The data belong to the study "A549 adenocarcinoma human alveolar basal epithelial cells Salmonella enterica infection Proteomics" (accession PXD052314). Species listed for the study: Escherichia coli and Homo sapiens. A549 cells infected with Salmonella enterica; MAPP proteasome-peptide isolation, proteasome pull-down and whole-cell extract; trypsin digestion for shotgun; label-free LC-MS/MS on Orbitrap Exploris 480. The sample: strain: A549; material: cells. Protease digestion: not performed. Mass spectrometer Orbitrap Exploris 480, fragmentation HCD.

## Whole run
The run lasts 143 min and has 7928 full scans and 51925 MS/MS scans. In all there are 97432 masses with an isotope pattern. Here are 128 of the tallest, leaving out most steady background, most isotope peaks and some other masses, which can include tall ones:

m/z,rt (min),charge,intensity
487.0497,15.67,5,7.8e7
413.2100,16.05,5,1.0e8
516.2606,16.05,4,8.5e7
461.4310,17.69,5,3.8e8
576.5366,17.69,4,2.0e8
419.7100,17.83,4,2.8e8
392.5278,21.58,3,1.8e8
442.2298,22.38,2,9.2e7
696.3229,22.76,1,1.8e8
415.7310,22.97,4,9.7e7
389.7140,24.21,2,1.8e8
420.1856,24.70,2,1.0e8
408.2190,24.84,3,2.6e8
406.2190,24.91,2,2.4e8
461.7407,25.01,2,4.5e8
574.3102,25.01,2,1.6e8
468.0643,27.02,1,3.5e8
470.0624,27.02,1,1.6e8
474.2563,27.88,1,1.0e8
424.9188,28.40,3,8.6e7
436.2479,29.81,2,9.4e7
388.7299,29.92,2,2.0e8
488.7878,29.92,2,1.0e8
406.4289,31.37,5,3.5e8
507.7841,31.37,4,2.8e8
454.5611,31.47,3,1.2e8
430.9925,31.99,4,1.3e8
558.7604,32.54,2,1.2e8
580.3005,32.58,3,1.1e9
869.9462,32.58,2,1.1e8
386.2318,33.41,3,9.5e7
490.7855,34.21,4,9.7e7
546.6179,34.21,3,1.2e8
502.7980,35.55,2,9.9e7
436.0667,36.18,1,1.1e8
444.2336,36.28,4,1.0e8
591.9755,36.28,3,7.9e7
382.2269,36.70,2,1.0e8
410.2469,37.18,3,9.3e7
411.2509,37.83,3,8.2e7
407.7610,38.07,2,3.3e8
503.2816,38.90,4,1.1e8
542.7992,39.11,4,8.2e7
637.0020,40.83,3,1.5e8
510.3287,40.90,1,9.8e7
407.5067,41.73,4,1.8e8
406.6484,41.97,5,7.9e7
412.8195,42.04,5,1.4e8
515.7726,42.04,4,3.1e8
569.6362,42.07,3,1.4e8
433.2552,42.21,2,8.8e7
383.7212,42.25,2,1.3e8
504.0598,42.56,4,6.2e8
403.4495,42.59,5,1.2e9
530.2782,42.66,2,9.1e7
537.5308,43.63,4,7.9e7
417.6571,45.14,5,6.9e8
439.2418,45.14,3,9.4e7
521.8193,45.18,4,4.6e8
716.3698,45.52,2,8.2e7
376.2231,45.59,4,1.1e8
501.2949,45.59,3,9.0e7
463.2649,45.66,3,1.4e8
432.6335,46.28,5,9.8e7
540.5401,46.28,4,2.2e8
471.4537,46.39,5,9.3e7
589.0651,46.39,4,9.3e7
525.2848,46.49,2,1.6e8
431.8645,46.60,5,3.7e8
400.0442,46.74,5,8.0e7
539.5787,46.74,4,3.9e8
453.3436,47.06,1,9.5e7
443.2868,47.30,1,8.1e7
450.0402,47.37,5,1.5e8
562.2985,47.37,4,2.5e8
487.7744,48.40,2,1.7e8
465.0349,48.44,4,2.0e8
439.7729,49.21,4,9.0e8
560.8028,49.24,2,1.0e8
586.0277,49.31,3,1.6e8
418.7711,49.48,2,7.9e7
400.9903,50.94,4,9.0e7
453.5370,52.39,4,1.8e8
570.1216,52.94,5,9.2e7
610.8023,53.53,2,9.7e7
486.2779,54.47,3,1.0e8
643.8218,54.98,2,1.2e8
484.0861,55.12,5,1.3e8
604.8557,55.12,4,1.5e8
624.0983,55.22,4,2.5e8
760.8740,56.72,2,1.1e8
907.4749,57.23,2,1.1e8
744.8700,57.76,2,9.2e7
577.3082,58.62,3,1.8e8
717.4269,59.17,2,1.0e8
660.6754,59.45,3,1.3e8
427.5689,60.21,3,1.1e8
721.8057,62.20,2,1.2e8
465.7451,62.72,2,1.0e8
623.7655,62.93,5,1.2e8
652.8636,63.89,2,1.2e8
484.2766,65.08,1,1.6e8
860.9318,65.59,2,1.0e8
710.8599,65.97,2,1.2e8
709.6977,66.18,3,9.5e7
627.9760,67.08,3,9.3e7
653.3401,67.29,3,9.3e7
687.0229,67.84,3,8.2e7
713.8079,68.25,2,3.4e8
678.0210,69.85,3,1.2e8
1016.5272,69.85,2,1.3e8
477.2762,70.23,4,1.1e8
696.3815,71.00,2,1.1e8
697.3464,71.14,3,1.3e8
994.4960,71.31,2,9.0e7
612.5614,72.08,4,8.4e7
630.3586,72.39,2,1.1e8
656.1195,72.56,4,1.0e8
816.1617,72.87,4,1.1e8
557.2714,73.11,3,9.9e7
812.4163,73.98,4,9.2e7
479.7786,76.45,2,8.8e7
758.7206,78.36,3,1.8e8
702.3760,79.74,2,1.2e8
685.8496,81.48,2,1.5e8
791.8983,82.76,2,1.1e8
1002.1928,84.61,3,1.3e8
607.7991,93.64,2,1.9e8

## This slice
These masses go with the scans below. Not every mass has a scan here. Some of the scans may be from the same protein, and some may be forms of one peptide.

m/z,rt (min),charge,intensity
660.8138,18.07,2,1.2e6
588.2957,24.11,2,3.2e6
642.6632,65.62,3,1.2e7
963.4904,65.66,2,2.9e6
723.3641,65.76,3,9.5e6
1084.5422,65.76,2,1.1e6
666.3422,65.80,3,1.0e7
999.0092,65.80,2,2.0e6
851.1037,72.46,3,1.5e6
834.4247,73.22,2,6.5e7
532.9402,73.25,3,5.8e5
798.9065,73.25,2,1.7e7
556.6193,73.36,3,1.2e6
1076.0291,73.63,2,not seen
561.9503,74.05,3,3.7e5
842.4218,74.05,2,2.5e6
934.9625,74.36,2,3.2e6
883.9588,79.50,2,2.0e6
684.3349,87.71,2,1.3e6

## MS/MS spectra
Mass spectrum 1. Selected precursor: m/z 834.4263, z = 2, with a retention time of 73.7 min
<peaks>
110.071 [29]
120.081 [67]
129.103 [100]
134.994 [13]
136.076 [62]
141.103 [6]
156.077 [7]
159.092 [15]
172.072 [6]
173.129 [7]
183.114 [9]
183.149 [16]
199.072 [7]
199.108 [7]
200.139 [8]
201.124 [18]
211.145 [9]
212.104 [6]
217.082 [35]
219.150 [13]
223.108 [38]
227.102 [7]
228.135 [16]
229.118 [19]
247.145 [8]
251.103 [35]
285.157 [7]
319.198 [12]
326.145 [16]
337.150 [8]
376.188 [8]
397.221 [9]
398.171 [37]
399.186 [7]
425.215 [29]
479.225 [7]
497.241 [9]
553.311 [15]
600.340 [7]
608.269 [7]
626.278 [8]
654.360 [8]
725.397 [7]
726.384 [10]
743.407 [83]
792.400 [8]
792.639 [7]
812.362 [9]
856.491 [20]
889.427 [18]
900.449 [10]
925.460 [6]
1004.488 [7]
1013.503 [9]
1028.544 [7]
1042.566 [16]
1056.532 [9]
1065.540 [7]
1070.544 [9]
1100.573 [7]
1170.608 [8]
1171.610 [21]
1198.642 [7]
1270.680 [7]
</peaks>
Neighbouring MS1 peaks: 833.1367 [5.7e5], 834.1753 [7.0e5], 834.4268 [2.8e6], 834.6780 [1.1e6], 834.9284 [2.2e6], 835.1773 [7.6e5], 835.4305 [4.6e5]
Fragment assignments:
y3 319.198
y7 743.407
y8 856.491
y9 1042.566
y10 1171.610
y11 1270.680
b2 251.103
b3 398.171
b4 497.241
b5 626.278
b6 812.362
y7-H2O 725.397
y7-NH3 726.384
b4-H2O 479.225
b5-H2O 608.269
b8-H2O 1004.488
a2 223.108
internal-IP-CO 183.149
internal-VE-CO 201.124
internal-IP 211.145
internal-PN 212.104
internal-FV-CO 219.150
internal-VE 229.118
internal-FV 247.145
internal-PNN 326.145
internal-FVE 376.188
internal-WIP 397.221
internal-PNNV 425.215
internal-PNNVK 553.311
internal-PNNVKT 654.360
immonium F 120.081
immonium Y 136.076
immonium W 159.092
Call: SYFVEWIPNNVKTA - 0.99
Protein: Tubulin beta chain (TUBB, P07437) (or a close relative)

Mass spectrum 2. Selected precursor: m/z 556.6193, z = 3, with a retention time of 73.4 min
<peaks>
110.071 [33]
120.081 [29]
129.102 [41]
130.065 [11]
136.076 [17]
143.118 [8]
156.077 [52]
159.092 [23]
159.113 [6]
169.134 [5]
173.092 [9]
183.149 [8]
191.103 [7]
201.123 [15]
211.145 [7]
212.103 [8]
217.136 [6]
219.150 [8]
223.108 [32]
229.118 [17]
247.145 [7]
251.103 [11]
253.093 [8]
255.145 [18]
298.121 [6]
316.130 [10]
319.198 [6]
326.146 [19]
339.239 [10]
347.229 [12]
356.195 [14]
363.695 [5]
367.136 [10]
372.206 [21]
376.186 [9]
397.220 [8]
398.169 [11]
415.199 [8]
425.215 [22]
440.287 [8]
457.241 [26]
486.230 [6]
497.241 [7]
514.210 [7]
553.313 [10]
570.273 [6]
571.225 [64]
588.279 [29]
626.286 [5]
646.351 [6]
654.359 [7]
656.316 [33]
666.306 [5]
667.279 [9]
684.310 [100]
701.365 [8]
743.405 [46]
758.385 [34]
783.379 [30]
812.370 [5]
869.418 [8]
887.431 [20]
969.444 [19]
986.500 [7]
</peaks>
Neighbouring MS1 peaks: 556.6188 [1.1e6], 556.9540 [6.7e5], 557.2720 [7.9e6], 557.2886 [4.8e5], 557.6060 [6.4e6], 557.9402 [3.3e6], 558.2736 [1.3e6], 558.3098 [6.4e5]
The same neutral mass as scan 1, at another charge and at about the same time. Shared peaks include that scan's b2, b3, b4, b5, b6, y3 and y7.
Fragment assignments:
y2 191.103
y3 319.198
y6 646.351
y7 743.405
y7 2+ 372.206
b2 251.103
b3 398.169
b4 497.241
b5 626.286
b6 812.370
y2-H2O 173.092
y4-NH3 2+ 201.123
y7-NH3 2+ 363.695
a2 223.108
internal-PNN 326.146
internal-FVE 376.186
internal-VEW 415.199
internal-PNNV 425.215
internal-PNNVK 553.313
internal-PNNVKT 654.359
immonium F 120.081
immonium Y 136.076
immonium W 159.092
Call: SYFVEWIPNNVKTA - 0.99
Protein: Tubulin beta chain (TUBB, P07437) (or a close relative)
Likely co-fragmented peptide: HDNFGIVEGLMTTVH, charge 3, m/z 557.27; its peaks: y1 156.077, b2 253.093, y2 255.145, y3 356.195, b3 367.136, y4 457.241, b5 571.225, y5 588.279, b6 684.310, y6 701.365, y7 758.385, b7 783.379, y8 887.431, b9 969.444, y9 986.500

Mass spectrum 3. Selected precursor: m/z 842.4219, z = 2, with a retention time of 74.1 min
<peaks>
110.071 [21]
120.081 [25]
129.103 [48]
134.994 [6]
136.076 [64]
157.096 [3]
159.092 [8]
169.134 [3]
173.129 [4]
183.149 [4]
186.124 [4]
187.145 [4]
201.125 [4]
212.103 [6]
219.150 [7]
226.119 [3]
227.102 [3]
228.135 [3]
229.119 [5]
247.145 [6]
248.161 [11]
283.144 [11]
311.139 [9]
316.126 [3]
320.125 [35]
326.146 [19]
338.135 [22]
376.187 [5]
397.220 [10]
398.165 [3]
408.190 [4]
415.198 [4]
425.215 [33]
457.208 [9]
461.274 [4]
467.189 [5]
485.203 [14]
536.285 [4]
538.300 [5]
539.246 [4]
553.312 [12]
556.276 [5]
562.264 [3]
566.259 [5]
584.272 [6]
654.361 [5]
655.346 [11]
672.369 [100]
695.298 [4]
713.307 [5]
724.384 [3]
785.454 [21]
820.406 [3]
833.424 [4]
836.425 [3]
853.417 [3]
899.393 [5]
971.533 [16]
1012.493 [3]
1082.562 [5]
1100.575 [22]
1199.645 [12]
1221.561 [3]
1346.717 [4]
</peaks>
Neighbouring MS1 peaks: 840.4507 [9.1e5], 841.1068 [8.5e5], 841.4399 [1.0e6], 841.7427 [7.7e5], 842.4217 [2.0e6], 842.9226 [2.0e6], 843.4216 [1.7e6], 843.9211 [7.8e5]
Fragment assignments:
y2 248.161
y4 461.274
y6 672.369
y7 785.454
y8 971.533
y9 1100.575
y10 1199.645
y11 1346.717
b3 338.135
b4 485.203
b5 584.272
b7 899.393
y6-H2O 654.361
y6-NH3 655.346
y9-H2O 1082.562
b3-H2O 320.125
b4-H2O 467.189
b5-H2O 566.259
b6-H2O 695.298
a4 457.208
a5 556.276
precursor-H2O 2+ 833.424
internal-VE-CO 201.125
internal-PN 212.103
internal-FV-CO 219.150
internal-VE 229.119
internal-FV 247.145
internal-YF-CO 283.144
internal-YF 311.139
internal-PNN 326.146
internal-FVE 376.187
internal-VEW 415.198
internal-PNNV 425.215
internal-PNNVK 553.312
internal-FVEW 562.264
immonium F 120.081
immonium Y 136.076
immonium W 159.092
Call: SSYFVEWIPNNVKT - 0.99
Protein: Tubulin beta chain (TUBB, P07437) (or a close relative)

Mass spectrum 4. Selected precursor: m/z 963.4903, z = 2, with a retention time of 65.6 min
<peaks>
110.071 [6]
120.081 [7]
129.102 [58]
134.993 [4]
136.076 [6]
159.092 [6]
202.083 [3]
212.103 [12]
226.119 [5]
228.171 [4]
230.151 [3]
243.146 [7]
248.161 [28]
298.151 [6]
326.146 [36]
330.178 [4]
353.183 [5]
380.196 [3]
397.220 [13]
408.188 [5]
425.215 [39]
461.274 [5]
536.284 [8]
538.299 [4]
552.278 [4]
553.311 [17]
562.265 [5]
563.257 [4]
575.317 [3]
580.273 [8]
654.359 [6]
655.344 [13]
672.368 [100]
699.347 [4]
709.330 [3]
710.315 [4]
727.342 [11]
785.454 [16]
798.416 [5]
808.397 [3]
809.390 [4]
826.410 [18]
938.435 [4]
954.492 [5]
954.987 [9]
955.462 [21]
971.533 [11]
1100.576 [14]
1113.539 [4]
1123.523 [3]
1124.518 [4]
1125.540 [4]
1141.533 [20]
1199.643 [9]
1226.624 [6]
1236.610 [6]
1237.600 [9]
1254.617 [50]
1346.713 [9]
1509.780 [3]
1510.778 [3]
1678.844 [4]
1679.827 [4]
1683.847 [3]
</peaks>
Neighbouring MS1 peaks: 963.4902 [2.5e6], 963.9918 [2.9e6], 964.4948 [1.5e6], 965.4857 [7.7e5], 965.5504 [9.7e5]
Relative to scan 3, the neutral mass is about 242.14 Da heavier. Recurring here: that scan's y2, y4, y6, y7, y8, y9, y10 and y11. Moved by the same mass: that scan's b3 to 580.273 (b5 here), b4 to 727.342 (b6 here), b5 to 826.410 (b7 here), b7 to 1141.533 (b9 here).
Fragment assignments:
y2 248.161
y4 461.274
y5 575.317
y6 672.368
y7 785.454
y8 971.533
y9 1100.576
y10 1199.643
y11 1346.713
y12 1509.780
y14 1683.847
b2 243.146
b3 330.178
b5 580.273
b6 727.342
b7 826.410
b8 955.462
b9 1141.533
b10 1254.617
y2-H2O 230.151
y6-H2O 654.359
y6-NH3 655.344
b2-NH3 226.119
b5-H2O 562.265
b6-H2O 709.330
b6-NH3 710.315
b7-H2O 808.397
b7-NH3 809.390
b8-NH3 938.435
b9-H2O 1123.523
b10-H2O 1236.610
b10-NH3 1237.600
a5 552.278
a6 699.347
a7 798.416
a9 1113.539
a10 1226.624
precursor-H2O 2+ 954.492
precursor-NH3 2+ 954.987
internal-NS 202.083
internal-PN 212.103
internal-VK 228.171
internal-PNN 326.146
internal-PNNV 425.215
internal-PNNVK 553.311
immonium F 120.081
immonium Y 136.076
immonium W 159.092
b9-H2O isotope 1124.518
y12 isotope 1510.778
Call: KNSSYFVEWIPNNVKT - 0.99
Protein: Tubulin beta chain (TUBB, P07437) (or a close relative)

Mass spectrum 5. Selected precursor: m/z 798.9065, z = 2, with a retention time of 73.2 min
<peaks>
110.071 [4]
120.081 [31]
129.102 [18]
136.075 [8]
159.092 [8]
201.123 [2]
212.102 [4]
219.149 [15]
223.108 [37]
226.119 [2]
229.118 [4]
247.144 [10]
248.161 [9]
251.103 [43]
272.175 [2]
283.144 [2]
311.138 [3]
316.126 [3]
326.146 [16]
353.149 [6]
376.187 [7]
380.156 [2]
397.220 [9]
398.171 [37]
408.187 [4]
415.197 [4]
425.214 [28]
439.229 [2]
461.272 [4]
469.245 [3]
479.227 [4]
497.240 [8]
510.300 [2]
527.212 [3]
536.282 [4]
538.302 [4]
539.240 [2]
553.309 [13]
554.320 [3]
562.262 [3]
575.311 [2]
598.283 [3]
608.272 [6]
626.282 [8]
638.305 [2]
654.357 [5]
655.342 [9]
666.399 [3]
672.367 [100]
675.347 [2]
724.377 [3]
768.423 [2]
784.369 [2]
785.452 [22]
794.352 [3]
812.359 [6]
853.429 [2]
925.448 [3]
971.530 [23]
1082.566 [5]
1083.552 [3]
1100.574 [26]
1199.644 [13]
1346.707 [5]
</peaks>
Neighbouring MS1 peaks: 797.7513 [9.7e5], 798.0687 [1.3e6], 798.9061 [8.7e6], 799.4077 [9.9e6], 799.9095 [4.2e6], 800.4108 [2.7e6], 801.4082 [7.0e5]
Relative to scan 2, this peptide measures about 71.04 Da lighter. The peaks in common include scan 2's b2, b3, b4, b5 and b6. Shifted by that mass: scan 2's y3 to 248.161 (y2 here), y6 to 575.311 (y5 here), y7 to 672.367 (y6 here).
Fragment assignments:
y2 248.161
y4 461.272
y5 575.311
y6 672.367
y7 785.452
y8 971.530
y9 1100.574
y10 1199.644
y11 1346.707
b2 251.103
b3 398.171
b4 497.240
b5 626.282
b6 812.359
b7 925.448
y6-H2O 654.357
y6-NH3 655.342
y7-NH3 768.423
y9-H2O 1082.566
y9-NH3 1083.552
b4-H2O 479.227
b5-H2O 608.272
b6-H2O 794.352
a2 223.108
a4 469.245
a5 598.283
a6 784.369
internal-VE-CO 201.123
internal-PN 212.102
internal-FV-CO 219.149
internal-VE 229.118
internal-FV 247.144
internal-YF-CO 283.144
internal-YF 311.138
internal-PNN 326.146
internal-FVE 376.187
internal-WIP 397.220
internal-VEW 415.197
internal-PNNV 425.214
internal-IPNN 439.229
internal-PNNVK 553.309
internal-FVEW 562.262
immonium F 120.081
immonium Y 136.075
immonium W 159.092
Call: SYFVEWIPNNVKT - 0.99
Protein: Tubulin beta chain (TUBB, P07437) (or a close relative)

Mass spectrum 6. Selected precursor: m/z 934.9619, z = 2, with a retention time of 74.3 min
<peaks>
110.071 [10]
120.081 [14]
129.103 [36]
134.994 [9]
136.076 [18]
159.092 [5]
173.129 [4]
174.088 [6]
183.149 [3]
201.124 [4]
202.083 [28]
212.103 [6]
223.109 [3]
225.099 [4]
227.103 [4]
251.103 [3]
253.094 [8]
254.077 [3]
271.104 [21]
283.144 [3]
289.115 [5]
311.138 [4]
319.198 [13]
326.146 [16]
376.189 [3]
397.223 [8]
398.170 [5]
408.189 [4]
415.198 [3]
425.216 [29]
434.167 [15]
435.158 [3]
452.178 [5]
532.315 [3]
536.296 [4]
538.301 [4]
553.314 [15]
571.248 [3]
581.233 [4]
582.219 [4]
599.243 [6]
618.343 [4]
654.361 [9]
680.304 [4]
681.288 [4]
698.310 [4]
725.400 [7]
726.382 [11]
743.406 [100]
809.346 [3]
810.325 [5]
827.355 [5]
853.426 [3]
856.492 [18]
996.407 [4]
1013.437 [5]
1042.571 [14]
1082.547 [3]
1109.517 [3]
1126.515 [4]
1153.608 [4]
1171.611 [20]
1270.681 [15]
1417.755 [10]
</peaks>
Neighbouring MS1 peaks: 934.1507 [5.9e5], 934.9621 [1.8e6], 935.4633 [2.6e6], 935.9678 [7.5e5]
Relative to scan 1, this peptide measures about 201.07 Da heavier. Recurring here: scan 1's y3, y7, y8, y9, y10 and y11. Shifted by that mass: scan 1's b2 to 452.178 (b4 here), b3 to 599.243 (b5 here), b4 to 698.310 (b6 here), b5 to 827.355 (b7 here), b6 to 1013.437 (b8 here).
Fragment assignments:
y3 319.198
y5 532.315
y7 743.406
y8 856.492
y9 1042.571
y10 1171.611
y11 1270.681
y12 1417.755
b2 202.083
b3 289.115
b4 452.178
b5 599.243
b6 698.310
b7 827.355
b8 1013.437
b9 1126.515
y7-H2O 725.400
y7-NH3 726.382
y10-H2O 1153.608
b3-H2O 271.104
b4-H2O 434.167
b5-H2O 581.233
b5-NH3 582.219
b6-H2O 680.304
b6-NH3 681.288
b7-H2O 809.346
b7-NH3 810.325
b8-NH3 996.407
a2 174.088
a5 571.248
internal-PN 212.103
internal-SY-CO 223.109
internal-SY 251.103
internal-YF-CO 283.144
internal-YF 311.138
internal-PNN 326.146
internal-FVE 376.189
internal-WIP 397.223
internal-SYF 398.170
internal-VEW 415.198
internal-PNNV 425.216
internal-PNNVK 553.314
internal-PNNVKT 654.361
immonium F 120.081
immonium Y 136.076
immonium W 159.092
Call: NSSYFVEWIPNNVKTA - 0.99
Protein: Tubulin beta chain (TUBB, P07437) (or a close relative)

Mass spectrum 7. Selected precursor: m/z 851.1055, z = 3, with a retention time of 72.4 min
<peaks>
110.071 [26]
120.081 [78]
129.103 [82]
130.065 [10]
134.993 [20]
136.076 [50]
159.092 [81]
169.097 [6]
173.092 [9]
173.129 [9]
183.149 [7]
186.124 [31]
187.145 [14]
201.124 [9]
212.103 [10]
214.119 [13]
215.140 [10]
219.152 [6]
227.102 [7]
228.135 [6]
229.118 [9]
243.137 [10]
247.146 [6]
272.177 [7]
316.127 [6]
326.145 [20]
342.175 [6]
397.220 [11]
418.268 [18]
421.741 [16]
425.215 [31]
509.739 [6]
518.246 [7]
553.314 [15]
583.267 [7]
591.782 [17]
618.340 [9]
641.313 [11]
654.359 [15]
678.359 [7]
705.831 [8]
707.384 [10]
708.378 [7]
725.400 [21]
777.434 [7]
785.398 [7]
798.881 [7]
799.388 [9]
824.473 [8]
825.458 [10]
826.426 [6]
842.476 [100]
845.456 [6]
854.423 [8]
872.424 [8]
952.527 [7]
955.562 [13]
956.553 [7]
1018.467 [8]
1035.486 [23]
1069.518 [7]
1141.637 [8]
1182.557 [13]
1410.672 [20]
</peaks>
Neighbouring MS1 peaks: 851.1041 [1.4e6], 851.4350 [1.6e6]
Fragment assignments:
y4 418.268
y8 842.476
y8 2+ 421.741
y9 955.562
y10 1141.637
b2 214.119
b3 342.175
b7 785.398
b8 872.424
b9 1035.486
b9 2+ 518.246
b10 1182.557
b10 2+ 591.782
b11 2+ 641.313
b12 1410.672
b12 2+ 705.831
b13 2+ 798.881
y4-NH3 2+ 201.124
y8-H2O 824.473
y8-NH3 825.458
b8-H2O 854.423
b9-NH3 1018.467
b9-NH3 2+ 509.739
b10-NH3 2+ 583.267
a2 186.124
internal-TA 173.092
internal-PN 212.103
internal-FV-CO 219.152
internal-VQ 228.135
internal-VE 229.118
internal-FV 247.146
internal-PNN 326.145
internal-PNNV 425.215
internal-PNNVK 553.314
internal-PNNVKT 654.359
immonium F 120.081
immonium Y 136.076
immonium W 159.092
b13 2+ isotope 799.388
Call: NVQNKNSSYFVEWIPNNVKTAV - 0.99
Protein: Tubulin beta chain (TUBB, P07437) (or a close relative)

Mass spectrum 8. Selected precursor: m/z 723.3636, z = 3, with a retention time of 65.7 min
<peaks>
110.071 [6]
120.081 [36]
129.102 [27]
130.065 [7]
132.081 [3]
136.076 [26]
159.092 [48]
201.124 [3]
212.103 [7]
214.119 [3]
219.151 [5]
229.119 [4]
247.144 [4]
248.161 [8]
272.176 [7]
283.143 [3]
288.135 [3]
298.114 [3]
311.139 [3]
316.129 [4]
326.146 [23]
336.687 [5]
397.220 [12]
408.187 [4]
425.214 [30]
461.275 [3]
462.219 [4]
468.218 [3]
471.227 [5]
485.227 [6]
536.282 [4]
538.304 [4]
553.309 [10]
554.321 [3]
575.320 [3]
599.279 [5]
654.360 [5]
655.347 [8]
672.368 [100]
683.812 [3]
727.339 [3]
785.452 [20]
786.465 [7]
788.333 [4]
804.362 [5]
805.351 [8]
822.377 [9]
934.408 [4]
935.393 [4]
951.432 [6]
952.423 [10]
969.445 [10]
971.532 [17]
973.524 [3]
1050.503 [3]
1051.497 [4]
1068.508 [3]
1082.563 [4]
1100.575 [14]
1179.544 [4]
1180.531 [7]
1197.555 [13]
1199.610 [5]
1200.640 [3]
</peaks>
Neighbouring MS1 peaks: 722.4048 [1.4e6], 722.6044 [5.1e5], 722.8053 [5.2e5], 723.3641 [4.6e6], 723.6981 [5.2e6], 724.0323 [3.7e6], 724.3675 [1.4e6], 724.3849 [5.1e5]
Compared with scan 4, this peptide measures about 242.10 Da heavier. Shared peaks include scan 4's y2, y4, y5, y6, y7, y8 and y9. Shifted by that mass: that scan's b5 to 822.377 (b7 here), b6 to 969.445 (b8 here), b7 to 1068.508 (b9 here), b8 to 1197.555 (b10 here).
Fragment assignments:
y2 248.161
y4 461.275
y5 575.320
y6 672.368
y6 2+ 336.687
y7 785.452
y8 971.532
y9 1100.575
b7 822.377
b8 969.445
b8 2+ 485.227
b9 1068.508
b10 1197.555
b10 2+ 599.279
y6-H2O 654.360
y6-NH3 655.347
y9-H2O 1082.563
b4-NH3 468.218
b7-H2O 804.362
b7-NH3 805.351
b8-H2O 951.432
b8-NH3 952.423
b9-H2O 1050.503
b9-NH3 1051.497
b10-H2O 1179.544
b10-NH3 1180.531
b11-NH3 2+ 683.812
internal-VE-CO 201.124
internal-PN 212.103
internal-NV 214.119
internal-FV-CO 219.151
internal-VE 229.119
internal-FV 247.144
internal-YF-CO 283.143
internal-EW-CO 288.135
internal-YF 311.139
internal-EW 316.129
internal-PNN 326.146
internal-PNNV 425.214
internal-PNNVK 553.309
immonium F 120.081
immonium Y 136.076
immonium W 159.092
Call: QNKNSSYFVEWIPNNVKT - 0.99
Protein: Tubulin beta chain (TUBB, P07437) (or a close relative)

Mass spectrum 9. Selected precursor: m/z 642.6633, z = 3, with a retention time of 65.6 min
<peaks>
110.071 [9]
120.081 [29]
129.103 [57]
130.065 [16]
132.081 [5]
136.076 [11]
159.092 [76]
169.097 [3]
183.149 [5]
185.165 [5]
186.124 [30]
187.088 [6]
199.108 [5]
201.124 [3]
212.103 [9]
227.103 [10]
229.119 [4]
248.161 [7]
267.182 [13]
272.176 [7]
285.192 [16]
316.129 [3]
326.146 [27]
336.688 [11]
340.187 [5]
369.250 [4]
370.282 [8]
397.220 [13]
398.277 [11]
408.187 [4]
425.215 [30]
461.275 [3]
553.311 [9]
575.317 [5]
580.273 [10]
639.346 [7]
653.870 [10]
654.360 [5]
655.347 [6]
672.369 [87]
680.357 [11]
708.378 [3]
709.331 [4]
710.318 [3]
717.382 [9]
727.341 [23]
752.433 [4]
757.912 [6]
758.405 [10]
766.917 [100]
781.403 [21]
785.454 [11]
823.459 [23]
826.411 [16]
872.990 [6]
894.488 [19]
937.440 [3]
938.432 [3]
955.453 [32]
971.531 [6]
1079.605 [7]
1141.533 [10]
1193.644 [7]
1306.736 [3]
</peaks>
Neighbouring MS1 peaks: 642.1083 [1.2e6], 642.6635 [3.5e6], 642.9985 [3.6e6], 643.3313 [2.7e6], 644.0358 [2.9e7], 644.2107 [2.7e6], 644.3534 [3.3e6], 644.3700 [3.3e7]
Same neutral mass as scan 4, in a different charge state and at about the same time. The peaks in common include scan 4's b8, b9, y2, y4, y5, y6, y7 and y8.
Fragment assignments:
y2 248.161
y4 461.275
y5 575.317
y6 672.369
y6 2+ 336.688
y7 785.454
y8 971.531
b5 580.273
b6 727.341
b7 826.411
b8 955.453
b9 1141.533
y6-H2O 654.360
y6-NH3 655.347
b6-H2O 709.331
b6-NH3 710.318
b8-H2O 937.440
b8-NH3 938.432
internal-PNN 326.146
internal-PNNV 425.215
internal-PNNVK 553.311
immonium F 120.081
immonium Y 136.076
immonium W 159.092
Call: KNSSYFVEWIPNNVKT - 0.99
Protein: Tubulin beta chain (TUBB, P07437) (or a close relative)

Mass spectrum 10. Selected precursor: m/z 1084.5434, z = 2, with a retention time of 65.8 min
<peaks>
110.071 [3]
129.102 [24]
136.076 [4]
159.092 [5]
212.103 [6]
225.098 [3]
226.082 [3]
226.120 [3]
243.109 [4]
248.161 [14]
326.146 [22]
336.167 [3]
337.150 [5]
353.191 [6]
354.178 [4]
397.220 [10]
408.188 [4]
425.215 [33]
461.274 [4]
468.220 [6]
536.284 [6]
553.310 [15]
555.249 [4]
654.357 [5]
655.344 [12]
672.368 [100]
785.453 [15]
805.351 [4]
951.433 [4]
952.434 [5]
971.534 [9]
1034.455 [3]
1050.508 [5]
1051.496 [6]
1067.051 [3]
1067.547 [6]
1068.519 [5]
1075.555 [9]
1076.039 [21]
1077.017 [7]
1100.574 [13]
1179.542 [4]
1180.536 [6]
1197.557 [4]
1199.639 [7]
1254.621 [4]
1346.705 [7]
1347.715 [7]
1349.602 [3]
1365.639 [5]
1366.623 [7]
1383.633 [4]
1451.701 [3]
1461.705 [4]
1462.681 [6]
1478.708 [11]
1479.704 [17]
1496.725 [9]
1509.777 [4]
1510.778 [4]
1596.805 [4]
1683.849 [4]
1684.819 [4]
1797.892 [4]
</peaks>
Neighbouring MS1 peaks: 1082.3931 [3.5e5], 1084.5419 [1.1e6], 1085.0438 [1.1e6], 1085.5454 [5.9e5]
Same neutral mass as scan 8, in a different charge state and at about the same time. Recurring here: scan 8's b9, b10, y2, y4, y6, y7, y8 and y9.
Fragment assignments:
y2 248.161
y4 461.274
y6 672.368
y7 785.453
y8 971.534
y9 1100.574
y10 1199.639
y11 1346.705
y12 1509.777
y13 1596.805
y14 1683.849
y15 1797.892
b2 243.109
b9 1068.519
b10 1197.557
b11 1383.633
b12 1496.725
y6-H2O 654.357
y6-NH3 655.344
b2-H2O 225.098
b2-NH3 226.082
b3-H2O 353.191
b3-NH3 354.178
b4-NH3 468.220
b5-NH3 555.249
b7-NH3 805.351
b8-H2O 951.433
b9-H2O 1050.508
b9-NH3 1051.496
b10-H2O 1179.542
b10-NH3 1180.536
b11-H2O 1365.639
b11-NH3 1366.623
b12-H2O 1478.708
b12-NH3 1479.704
precursor-H2O 2+ 1075.555
precursor-NH3 2+ 1076.039
internal-PN 212.103
internal-PNN 326.146
internal-PNNV 425.215
internal-PNNVK 553.310
immonium Y 136.076
immonium W 159.092
y11 isotope 1347.715
y12 isotope 1510.778
Call: QNKNSSYFVEWIPNNVKT - 0.99
Protein: Tubulin beta chain (TUBB, P07437) (or a close relative)

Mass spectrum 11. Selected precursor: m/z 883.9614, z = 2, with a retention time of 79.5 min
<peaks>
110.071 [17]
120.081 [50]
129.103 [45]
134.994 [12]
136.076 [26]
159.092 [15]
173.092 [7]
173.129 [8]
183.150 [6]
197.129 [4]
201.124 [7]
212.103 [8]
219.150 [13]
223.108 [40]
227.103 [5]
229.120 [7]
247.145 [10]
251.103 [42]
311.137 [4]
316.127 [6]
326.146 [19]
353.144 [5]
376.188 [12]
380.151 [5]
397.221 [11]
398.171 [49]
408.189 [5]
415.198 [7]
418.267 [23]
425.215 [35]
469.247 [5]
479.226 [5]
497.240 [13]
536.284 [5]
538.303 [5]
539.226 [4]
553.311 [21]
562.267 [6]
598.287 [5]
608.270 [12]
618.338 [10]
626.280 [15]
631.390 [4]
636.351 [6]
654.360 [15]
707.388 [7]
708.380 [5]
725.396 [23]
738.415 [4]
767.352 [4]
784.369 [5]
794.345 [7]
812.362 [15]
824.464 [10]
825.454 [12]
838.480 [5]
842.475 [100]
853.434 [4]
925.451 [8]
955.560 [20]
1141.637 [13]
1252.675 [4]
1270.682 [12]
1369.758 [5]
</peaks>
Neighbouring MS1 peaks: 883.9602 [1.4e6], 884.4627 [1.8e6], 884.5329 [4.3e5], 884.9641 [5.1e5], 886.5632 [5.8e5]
Against scan 1, the neutral mass is about 99.07 Da heavier. The peaks in common include that scan's b2, b3, b4, b5 and b6. Shifted by that mass: scan 1's y3 to 418.267 (y4 here), y7 to 842.475 (y8 here), y8 to 955.560 (y9 here), y9 to 1141.637 (y10 here), y10 to 1270.682 (y11 here).
Fragment assignments:
y4 418.267
y8 842.475
y9 955.560
y10 1141.637
y11 1270.682
y12 1369.758
b2 251.103
b3 398.171
b4 497.240
b5 626.280
b6 812.362
b7 925.451
y8-H2O 824.464
y8-NH3 825.454
y11-H2O 1252.675
b4-H2O 479.226
b5-H2O 608.270
b6-H2O 794.345
a2 223.108
a4 469.247
a5 598.287
a6 784.369
internal-TA 173.092
internal-VE-CO 201.124
internal-PN 212.103
internal-FV-CO 219.150
internal-VE 229.120
internal-FV 247.145
internal-YF 311.137
internal-EW 316.127
internal-PNN 326.146
internal-FVE 376.188
internal-WIP 397.221
internal-VEW 415.198
internal-PNNV 425.215
internal-PNNVK 553.311
internal-FVEW 562.267
internal-PNNVKT 654.360
immonium F 120.081
immonium Y 136.076
immonium W 159.092
Call: SYFVEWIPNNVKTAV - 0.99
Protein: Tubulin beta chain (TUBB, P07437) (or a close relative)

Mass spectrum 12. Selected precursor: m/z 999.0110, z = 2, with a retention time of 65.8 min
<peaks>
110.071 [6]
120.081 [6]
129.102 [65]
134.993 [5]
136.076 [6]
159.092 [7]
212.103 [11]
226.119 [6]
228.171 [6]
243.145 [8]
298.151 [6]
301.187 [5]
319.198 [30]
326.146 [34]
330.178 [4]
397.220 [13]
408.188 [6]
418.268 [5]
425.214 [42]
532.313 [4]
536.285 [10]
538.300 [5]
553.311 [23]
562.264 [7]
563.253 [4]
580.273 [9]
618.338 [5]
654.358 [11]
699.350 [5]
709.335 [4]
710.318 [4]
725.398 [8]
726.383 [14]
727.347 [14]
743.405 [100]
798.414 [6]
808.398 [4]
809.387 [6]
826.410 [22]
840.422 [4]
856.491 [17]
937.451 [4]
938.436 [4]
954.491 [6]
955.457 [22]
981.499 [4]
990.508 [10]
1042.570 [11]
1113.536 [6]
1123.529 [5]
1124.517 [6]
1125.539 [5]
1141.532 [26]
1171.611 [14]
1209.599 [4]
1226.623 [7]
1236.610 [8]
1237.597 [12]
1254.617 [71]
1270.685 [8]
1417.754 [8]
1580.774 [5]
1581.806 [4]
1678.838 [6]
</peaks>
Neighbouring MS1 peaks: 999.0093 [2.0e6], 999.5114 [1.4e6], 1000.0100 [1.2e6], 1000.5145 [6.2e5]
Against scan 9, the neutral mass is about 71.04 Da heavier. The peaks in common include scan 9's b5, b6, b7, b8 and b9. Moved by the same mass: that scan's y2 to 319.198 (y3 here), y4 to 532.313 (y5 here), y6 to 743.405 (y7 here), y7 to 856.491 (y8 here), y8 to 1042.570 (y9 here).
Fragment assignments:
y3 319.198
y4 418.268
y5 532.313
y7 743.405
y8 856.491
y9 1042.570
y10 1171.611
y11 1270.685
y12 1417.754
b2 243.145
b3 330.178
b5 580.273
b6 727.347
b7 826.410
b8 955.457
b9 1141.532
b10 1254.617
b14 1678.838
b16 2+ 954.491
y3-H2O 301.187
y7-H2O 725.398
y7-NH3 726.383
b2-NH3 226.119
b5-H2O 562.264
b5-NH3 563.253
b6-H2O 709.335
b6-NH3 710.318
b7-H2O 808.398
b7-NH3 809.387
b8-H2O 937.451
b8-NH3 938.436
b9-H2O 1123.529
b9-NH3 1124.517
b10-H2O 1236.610
b10-NH3 1237.597
a6 699.350
a7 798.414
a9 1113.536
a10 1226.623
precursor-NH3 2+ 990.508
internal-PN 212.103
internal-VK 228.171
internal-PNN 326.146
internal-PNNV 425.214
internal-PNNVK 553.311
internal-PNNVKT 654.358
immonium F 120.081
immonium Y 136.076
immonium W 159.092
Call: KNSSYFVEWIPNNVKTA - 0.99
Protein: Tubulin beta chain (TUBB, P07437) (or a close relative)

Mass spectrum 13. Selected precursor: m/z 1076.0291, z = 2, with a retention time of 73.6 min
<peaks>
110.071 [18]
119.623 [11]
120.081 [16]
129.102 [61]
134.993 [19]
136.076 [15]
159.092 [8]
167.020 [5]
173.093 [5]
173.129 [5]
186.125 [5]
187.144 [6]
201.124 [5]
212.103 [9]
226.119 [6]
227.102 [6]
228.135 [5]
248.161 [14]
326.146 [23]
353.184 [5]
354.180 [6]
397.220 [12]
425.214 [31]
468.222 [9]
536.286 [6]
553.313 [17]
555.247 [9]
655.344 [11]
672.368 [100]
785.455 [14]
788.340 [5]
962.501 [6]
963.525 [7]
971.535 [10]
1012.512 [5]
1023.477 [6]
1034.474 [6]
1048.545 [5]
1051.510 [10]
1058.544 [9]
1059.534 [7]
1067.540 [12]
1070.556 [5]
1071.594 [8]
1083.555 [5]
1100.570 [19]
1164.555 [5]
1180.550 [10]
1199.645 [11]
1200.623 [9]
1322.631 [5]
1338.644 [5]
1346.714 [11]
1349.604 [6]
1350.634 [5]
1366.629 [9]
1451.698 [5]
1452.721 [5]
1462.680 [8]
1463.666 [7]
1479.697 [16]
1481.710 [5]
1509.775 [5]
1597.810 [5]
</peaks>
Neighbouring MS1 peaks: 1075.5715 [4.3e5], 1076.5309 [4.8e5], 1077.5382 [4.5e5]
Compared with scan 8, this peptide measures about 17.03 Da lighter. The peaks in common include scan 8's y2, y6, y7, y8 and y9.
Fragment assignments:
y2 248.161
y6 672.368
y7 785.455
y8 971.535
y9 1100.570
y10 1199.645
y11 1346.714
y12 1509.775
b3 354.180
b4 468.222
b5 555.247
b12 1479.697
y6-NH3 655.344
y9-NH3 1083.555
b12-NH3 1462.680
a12 1451.698
internal-PN 212.103
internal-PNN 326.146
internal-PNNV 425.214
internal-PNNVK 553.313
immonium F 120.081
immonium Y 136.076
immonium W 159.092
Call: [Gln->pyro-Glu]-QNKNSSYFVEWIPNNVKT - 0.99
Protein: Tubulin beta chain (TUBB, P07437) (or a close relative)

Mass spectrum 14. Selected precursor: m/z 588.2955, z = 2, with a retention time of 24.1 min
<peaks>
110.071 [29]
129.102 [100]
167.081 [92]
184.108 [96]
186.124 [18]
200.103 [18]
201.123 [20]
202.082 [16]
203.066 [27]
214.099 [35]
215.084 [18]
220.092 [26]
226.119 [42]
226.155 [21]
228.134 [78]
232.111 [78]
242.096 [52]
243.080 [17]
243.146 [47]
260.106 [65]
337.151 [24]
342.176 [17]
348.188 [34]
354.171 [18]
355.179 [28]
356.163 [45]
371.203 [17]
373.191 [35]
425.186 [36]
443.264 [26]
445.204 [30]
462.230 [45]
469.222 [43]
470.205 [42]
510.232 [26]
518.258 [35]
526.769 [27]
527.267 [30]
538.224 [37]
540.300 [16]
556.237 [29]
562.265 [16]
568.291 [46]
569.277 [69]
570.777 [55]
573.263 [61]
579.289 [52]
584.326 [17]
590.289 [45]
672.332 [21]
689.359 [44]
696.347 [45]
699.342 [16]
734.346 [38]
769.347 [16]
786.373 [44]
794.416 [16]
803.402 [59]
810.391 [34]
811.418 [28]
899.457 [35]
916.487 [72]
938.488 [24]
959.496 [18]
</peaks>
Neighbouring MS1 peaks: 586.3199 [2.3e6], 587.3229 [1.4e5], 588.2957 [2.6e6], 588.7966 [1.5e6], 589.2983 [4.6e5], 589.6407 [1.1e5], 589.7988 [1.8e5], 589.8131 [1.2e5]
Fragment assignments:
y2 220.092
y3 348.188
y4 462.230
y5 590.289
y6 689.359
y7 803.402
y8 916.487
b2 260.106
b3 373.191
y2-H2O 202.082
y2-NH3 203.066
y4-NH3 445.204
y5-NH3 573.263
y6-NH3 672.332
y7-NH3 786.373
y8-NH3 899.457
b2-H2O 242.096
b2-NH3 243.080
b3-H2O 355.179
b3-NH3 356.163
b4-H2O 469.222
b4-NH3 470.205
b5-H2O 568.291
b5-NH3 569.277
b6-H2O 696.347
b7-H2O 810.391
b8-H2O 938.488
b9-H2O 2+ 526.769
a2 232.111
precursor-H2O 2+ 579.289
internal-LN 228.134
internal-NK 243.146
internal-NVQ 342.176
internal-QNK 371.203
b9-H2O 2+ isotope 527.267
Call: QMLNVQNKNS - 0.99
Protein: Tubulin beta chain (TUBB, P07437) (or a close relative)

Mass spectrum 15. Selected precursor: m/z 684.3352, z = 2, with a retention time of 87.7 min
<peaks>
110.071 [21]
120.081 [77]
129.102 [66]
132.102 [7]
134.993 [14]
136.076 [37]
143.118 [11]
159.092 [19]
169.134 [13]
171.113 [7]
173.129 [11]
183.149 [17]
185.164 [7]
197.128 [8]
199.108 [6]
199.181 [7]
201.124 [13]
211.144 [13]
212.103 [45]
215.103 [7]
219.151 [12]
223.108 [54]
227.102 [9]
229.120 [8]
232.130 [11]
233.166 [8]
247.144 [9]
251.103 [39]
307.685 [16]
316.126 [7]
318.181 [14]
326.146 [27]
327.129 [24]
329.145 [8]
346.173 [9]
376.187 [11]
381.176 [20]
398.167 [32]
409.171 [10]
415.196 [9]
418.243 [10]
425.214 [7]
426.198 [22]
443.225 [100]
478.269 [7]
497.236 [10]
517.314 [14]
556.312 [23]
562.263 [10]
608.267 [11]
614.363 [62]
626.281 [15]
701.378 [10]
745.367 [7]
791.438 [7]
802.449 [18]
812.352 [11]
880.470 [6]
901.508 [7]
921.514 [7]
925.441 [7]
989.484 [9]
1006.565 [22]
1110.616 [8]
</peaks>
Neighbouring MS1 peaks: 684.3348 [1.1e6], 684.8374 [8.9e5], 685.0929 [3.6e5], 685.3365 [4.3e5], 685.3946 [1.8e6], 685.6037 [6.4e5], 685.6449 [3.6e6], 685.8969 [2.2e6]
Against scan 5, the neutral mass is about 229.14 Da lighter. Recurring here: scan 5's b2, b3, b4, b5, b6 and b7. Moved by the same mass: scan 5's y4 to 232.130 (y2 here), y5 to 346.173 (y3 here), y6 to 443.225 (y4 here), y7 to 556.312 (y5 here).
Fragment assignments:
y2 232.130
y3 346.173
y4 443.225
y5 556.312
b2 251.103
b3 398.167
b4 497.236
b5 626.281
b6 812.352
b7 925.441
y2-NH3 215.103
y3-NH3 329.145
y4-H2O 425.214
y4-NH3 426.198
b5-H2O 608.267
a2 223.108
internal-IP-CO 183.149
internal-VE-CO 201.124
internal-IP 211.144
internal-PN 212.103
internal-FV-CO 219.151
internal-VE 229.120
internal-FV 247.144
internal-PNN 326.146
internal-FVE 376.187
internal-VEW 415.196
internal-FVEW 562.263
immonium F 120.081
immonium Y 136.076
immonium W 159.092
Call: SYFVEWIPNNV - 0.99
Protein: Tubulin beta chain (TUBB, P07437) (or a close relative)

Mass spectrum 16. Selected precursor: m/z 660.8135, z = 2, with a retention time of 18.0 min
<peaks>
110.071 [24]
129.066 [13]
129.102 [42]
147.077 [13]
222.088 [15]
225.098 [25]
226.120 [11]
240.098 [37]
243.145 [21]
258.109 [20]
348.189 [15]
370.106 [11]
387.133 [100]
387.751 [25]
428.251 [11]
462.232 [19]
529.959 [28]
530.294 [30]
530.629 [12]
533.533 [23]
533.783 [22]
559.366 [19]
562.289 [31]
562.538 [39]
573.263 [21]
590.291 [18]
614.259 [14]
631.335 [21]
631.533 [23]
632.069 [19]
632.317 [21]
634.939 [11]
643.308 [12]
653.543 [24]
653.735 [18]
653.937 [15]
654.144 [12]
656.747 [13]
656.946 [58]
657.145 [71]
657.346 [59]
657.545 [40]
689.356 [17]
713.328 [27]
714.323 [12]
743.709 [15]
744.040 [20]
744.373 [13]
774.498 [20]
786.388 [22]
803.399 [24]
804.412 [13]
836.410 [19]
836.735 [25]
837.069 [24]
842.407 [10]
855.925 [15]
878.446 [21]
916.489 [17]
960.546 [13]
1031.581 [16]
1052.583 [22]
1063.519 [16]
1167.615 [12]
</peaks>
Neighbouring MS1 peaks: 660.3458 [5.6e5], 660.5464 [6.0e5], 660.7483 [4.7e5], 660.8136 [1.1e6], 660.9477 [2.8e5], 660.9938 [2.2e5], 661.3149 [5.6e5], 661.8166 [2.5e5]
Against scan 14, the neutral mass is about 145.04 Da heavier. The peaks in common include that scan's y3, y4, y5, y6, y7 and y8.
Fragment assignments:
y3 348.189
y4 462.232
y5 590.291
y6 689.356
y7 803.399
y8 916.489
y9 1063.519
b2 258.109
y5-NH3 573.263
b2-H2O 240.098
b3-H2O 387.133
b5-H2O 614.259
b6-H2O 713.328
Call: EQM[Oxidation]LNVQNKNS - 0.99
Protein: Tubulin beta chain (TUBB, P07437) (or a close relative)

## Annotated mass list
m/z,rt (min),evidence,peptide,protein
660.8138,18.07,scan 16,EQM[Oxidation]LNVQNKNS,TUBB (or a close relative)
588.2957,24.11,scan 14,QMLNVQNKNS,TUBB (or a close relative)
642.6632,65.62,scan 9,KNSSYFVEWIPNNVKT,TUBB (or a close relative)
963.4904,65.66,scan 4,KNSSYFVEWIPNNVKT,TUBB (or a close relative)
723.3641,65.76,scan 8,QNKNSSYFVEWIPNNVKT,TUBB (or a close relative)
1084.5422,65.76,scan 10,QNKNSSYFVEWIPNNVKT,TUBB (or a close relative)
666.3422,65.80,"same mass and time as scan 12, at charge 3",KNSSYFVEWIPNNVKTA,TUBB (or a close relative)
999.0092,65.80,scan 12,KNSSYFVEWIPNNVKTA,TUBB (or a close relative)
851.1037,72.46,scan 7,NVQNKNSSYFVEWIPNNVKTAV,TUBB (or a close relative)
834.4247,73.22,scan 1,SYFVEWIPNNVKTA,TUBB (or a close relative)
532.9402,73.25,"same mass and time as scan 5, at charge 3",SYFVEWIPNNVKT,TUBB (or a close relative)
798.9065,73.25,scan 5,SYFVEWIPNNVKT,TUBB (or a close relative)
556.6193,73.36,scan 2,SYFVEWIPNNVKTA,TUBB (or a close relative)
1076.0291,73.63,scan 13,[Gln->pyro-Glu]-QNKNSSYFVEWIPNNVKT,TUBB (or a close relative)
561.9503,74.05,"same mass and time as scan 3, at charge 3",SSYFVEWIPNNVKT,TUBB (or a close relative)
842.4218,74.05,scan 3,SSYFVEWIPNNVKT,TUBB (or a close relative)
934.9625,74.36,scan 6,NSSYFVEWIPNNVKTA,TUBB (or a close relative)
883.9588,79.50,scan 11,SYFVEWIPNNVKTAV,TUBB (or a close relative)
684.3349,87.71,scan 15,SYFVEWIPNNV,TUBB (or a close relative)

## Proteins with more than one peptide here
- Scans 1, 2, 3, 4, 5, 6, 7, 8, 9, 10, 11, 12, 13, 14, 15 and 16: 12 peptides of Tubulin beta chain (TUBB, P07437). These scans cover residues 328-353 of its 444 residues. Each could also come from a close relative.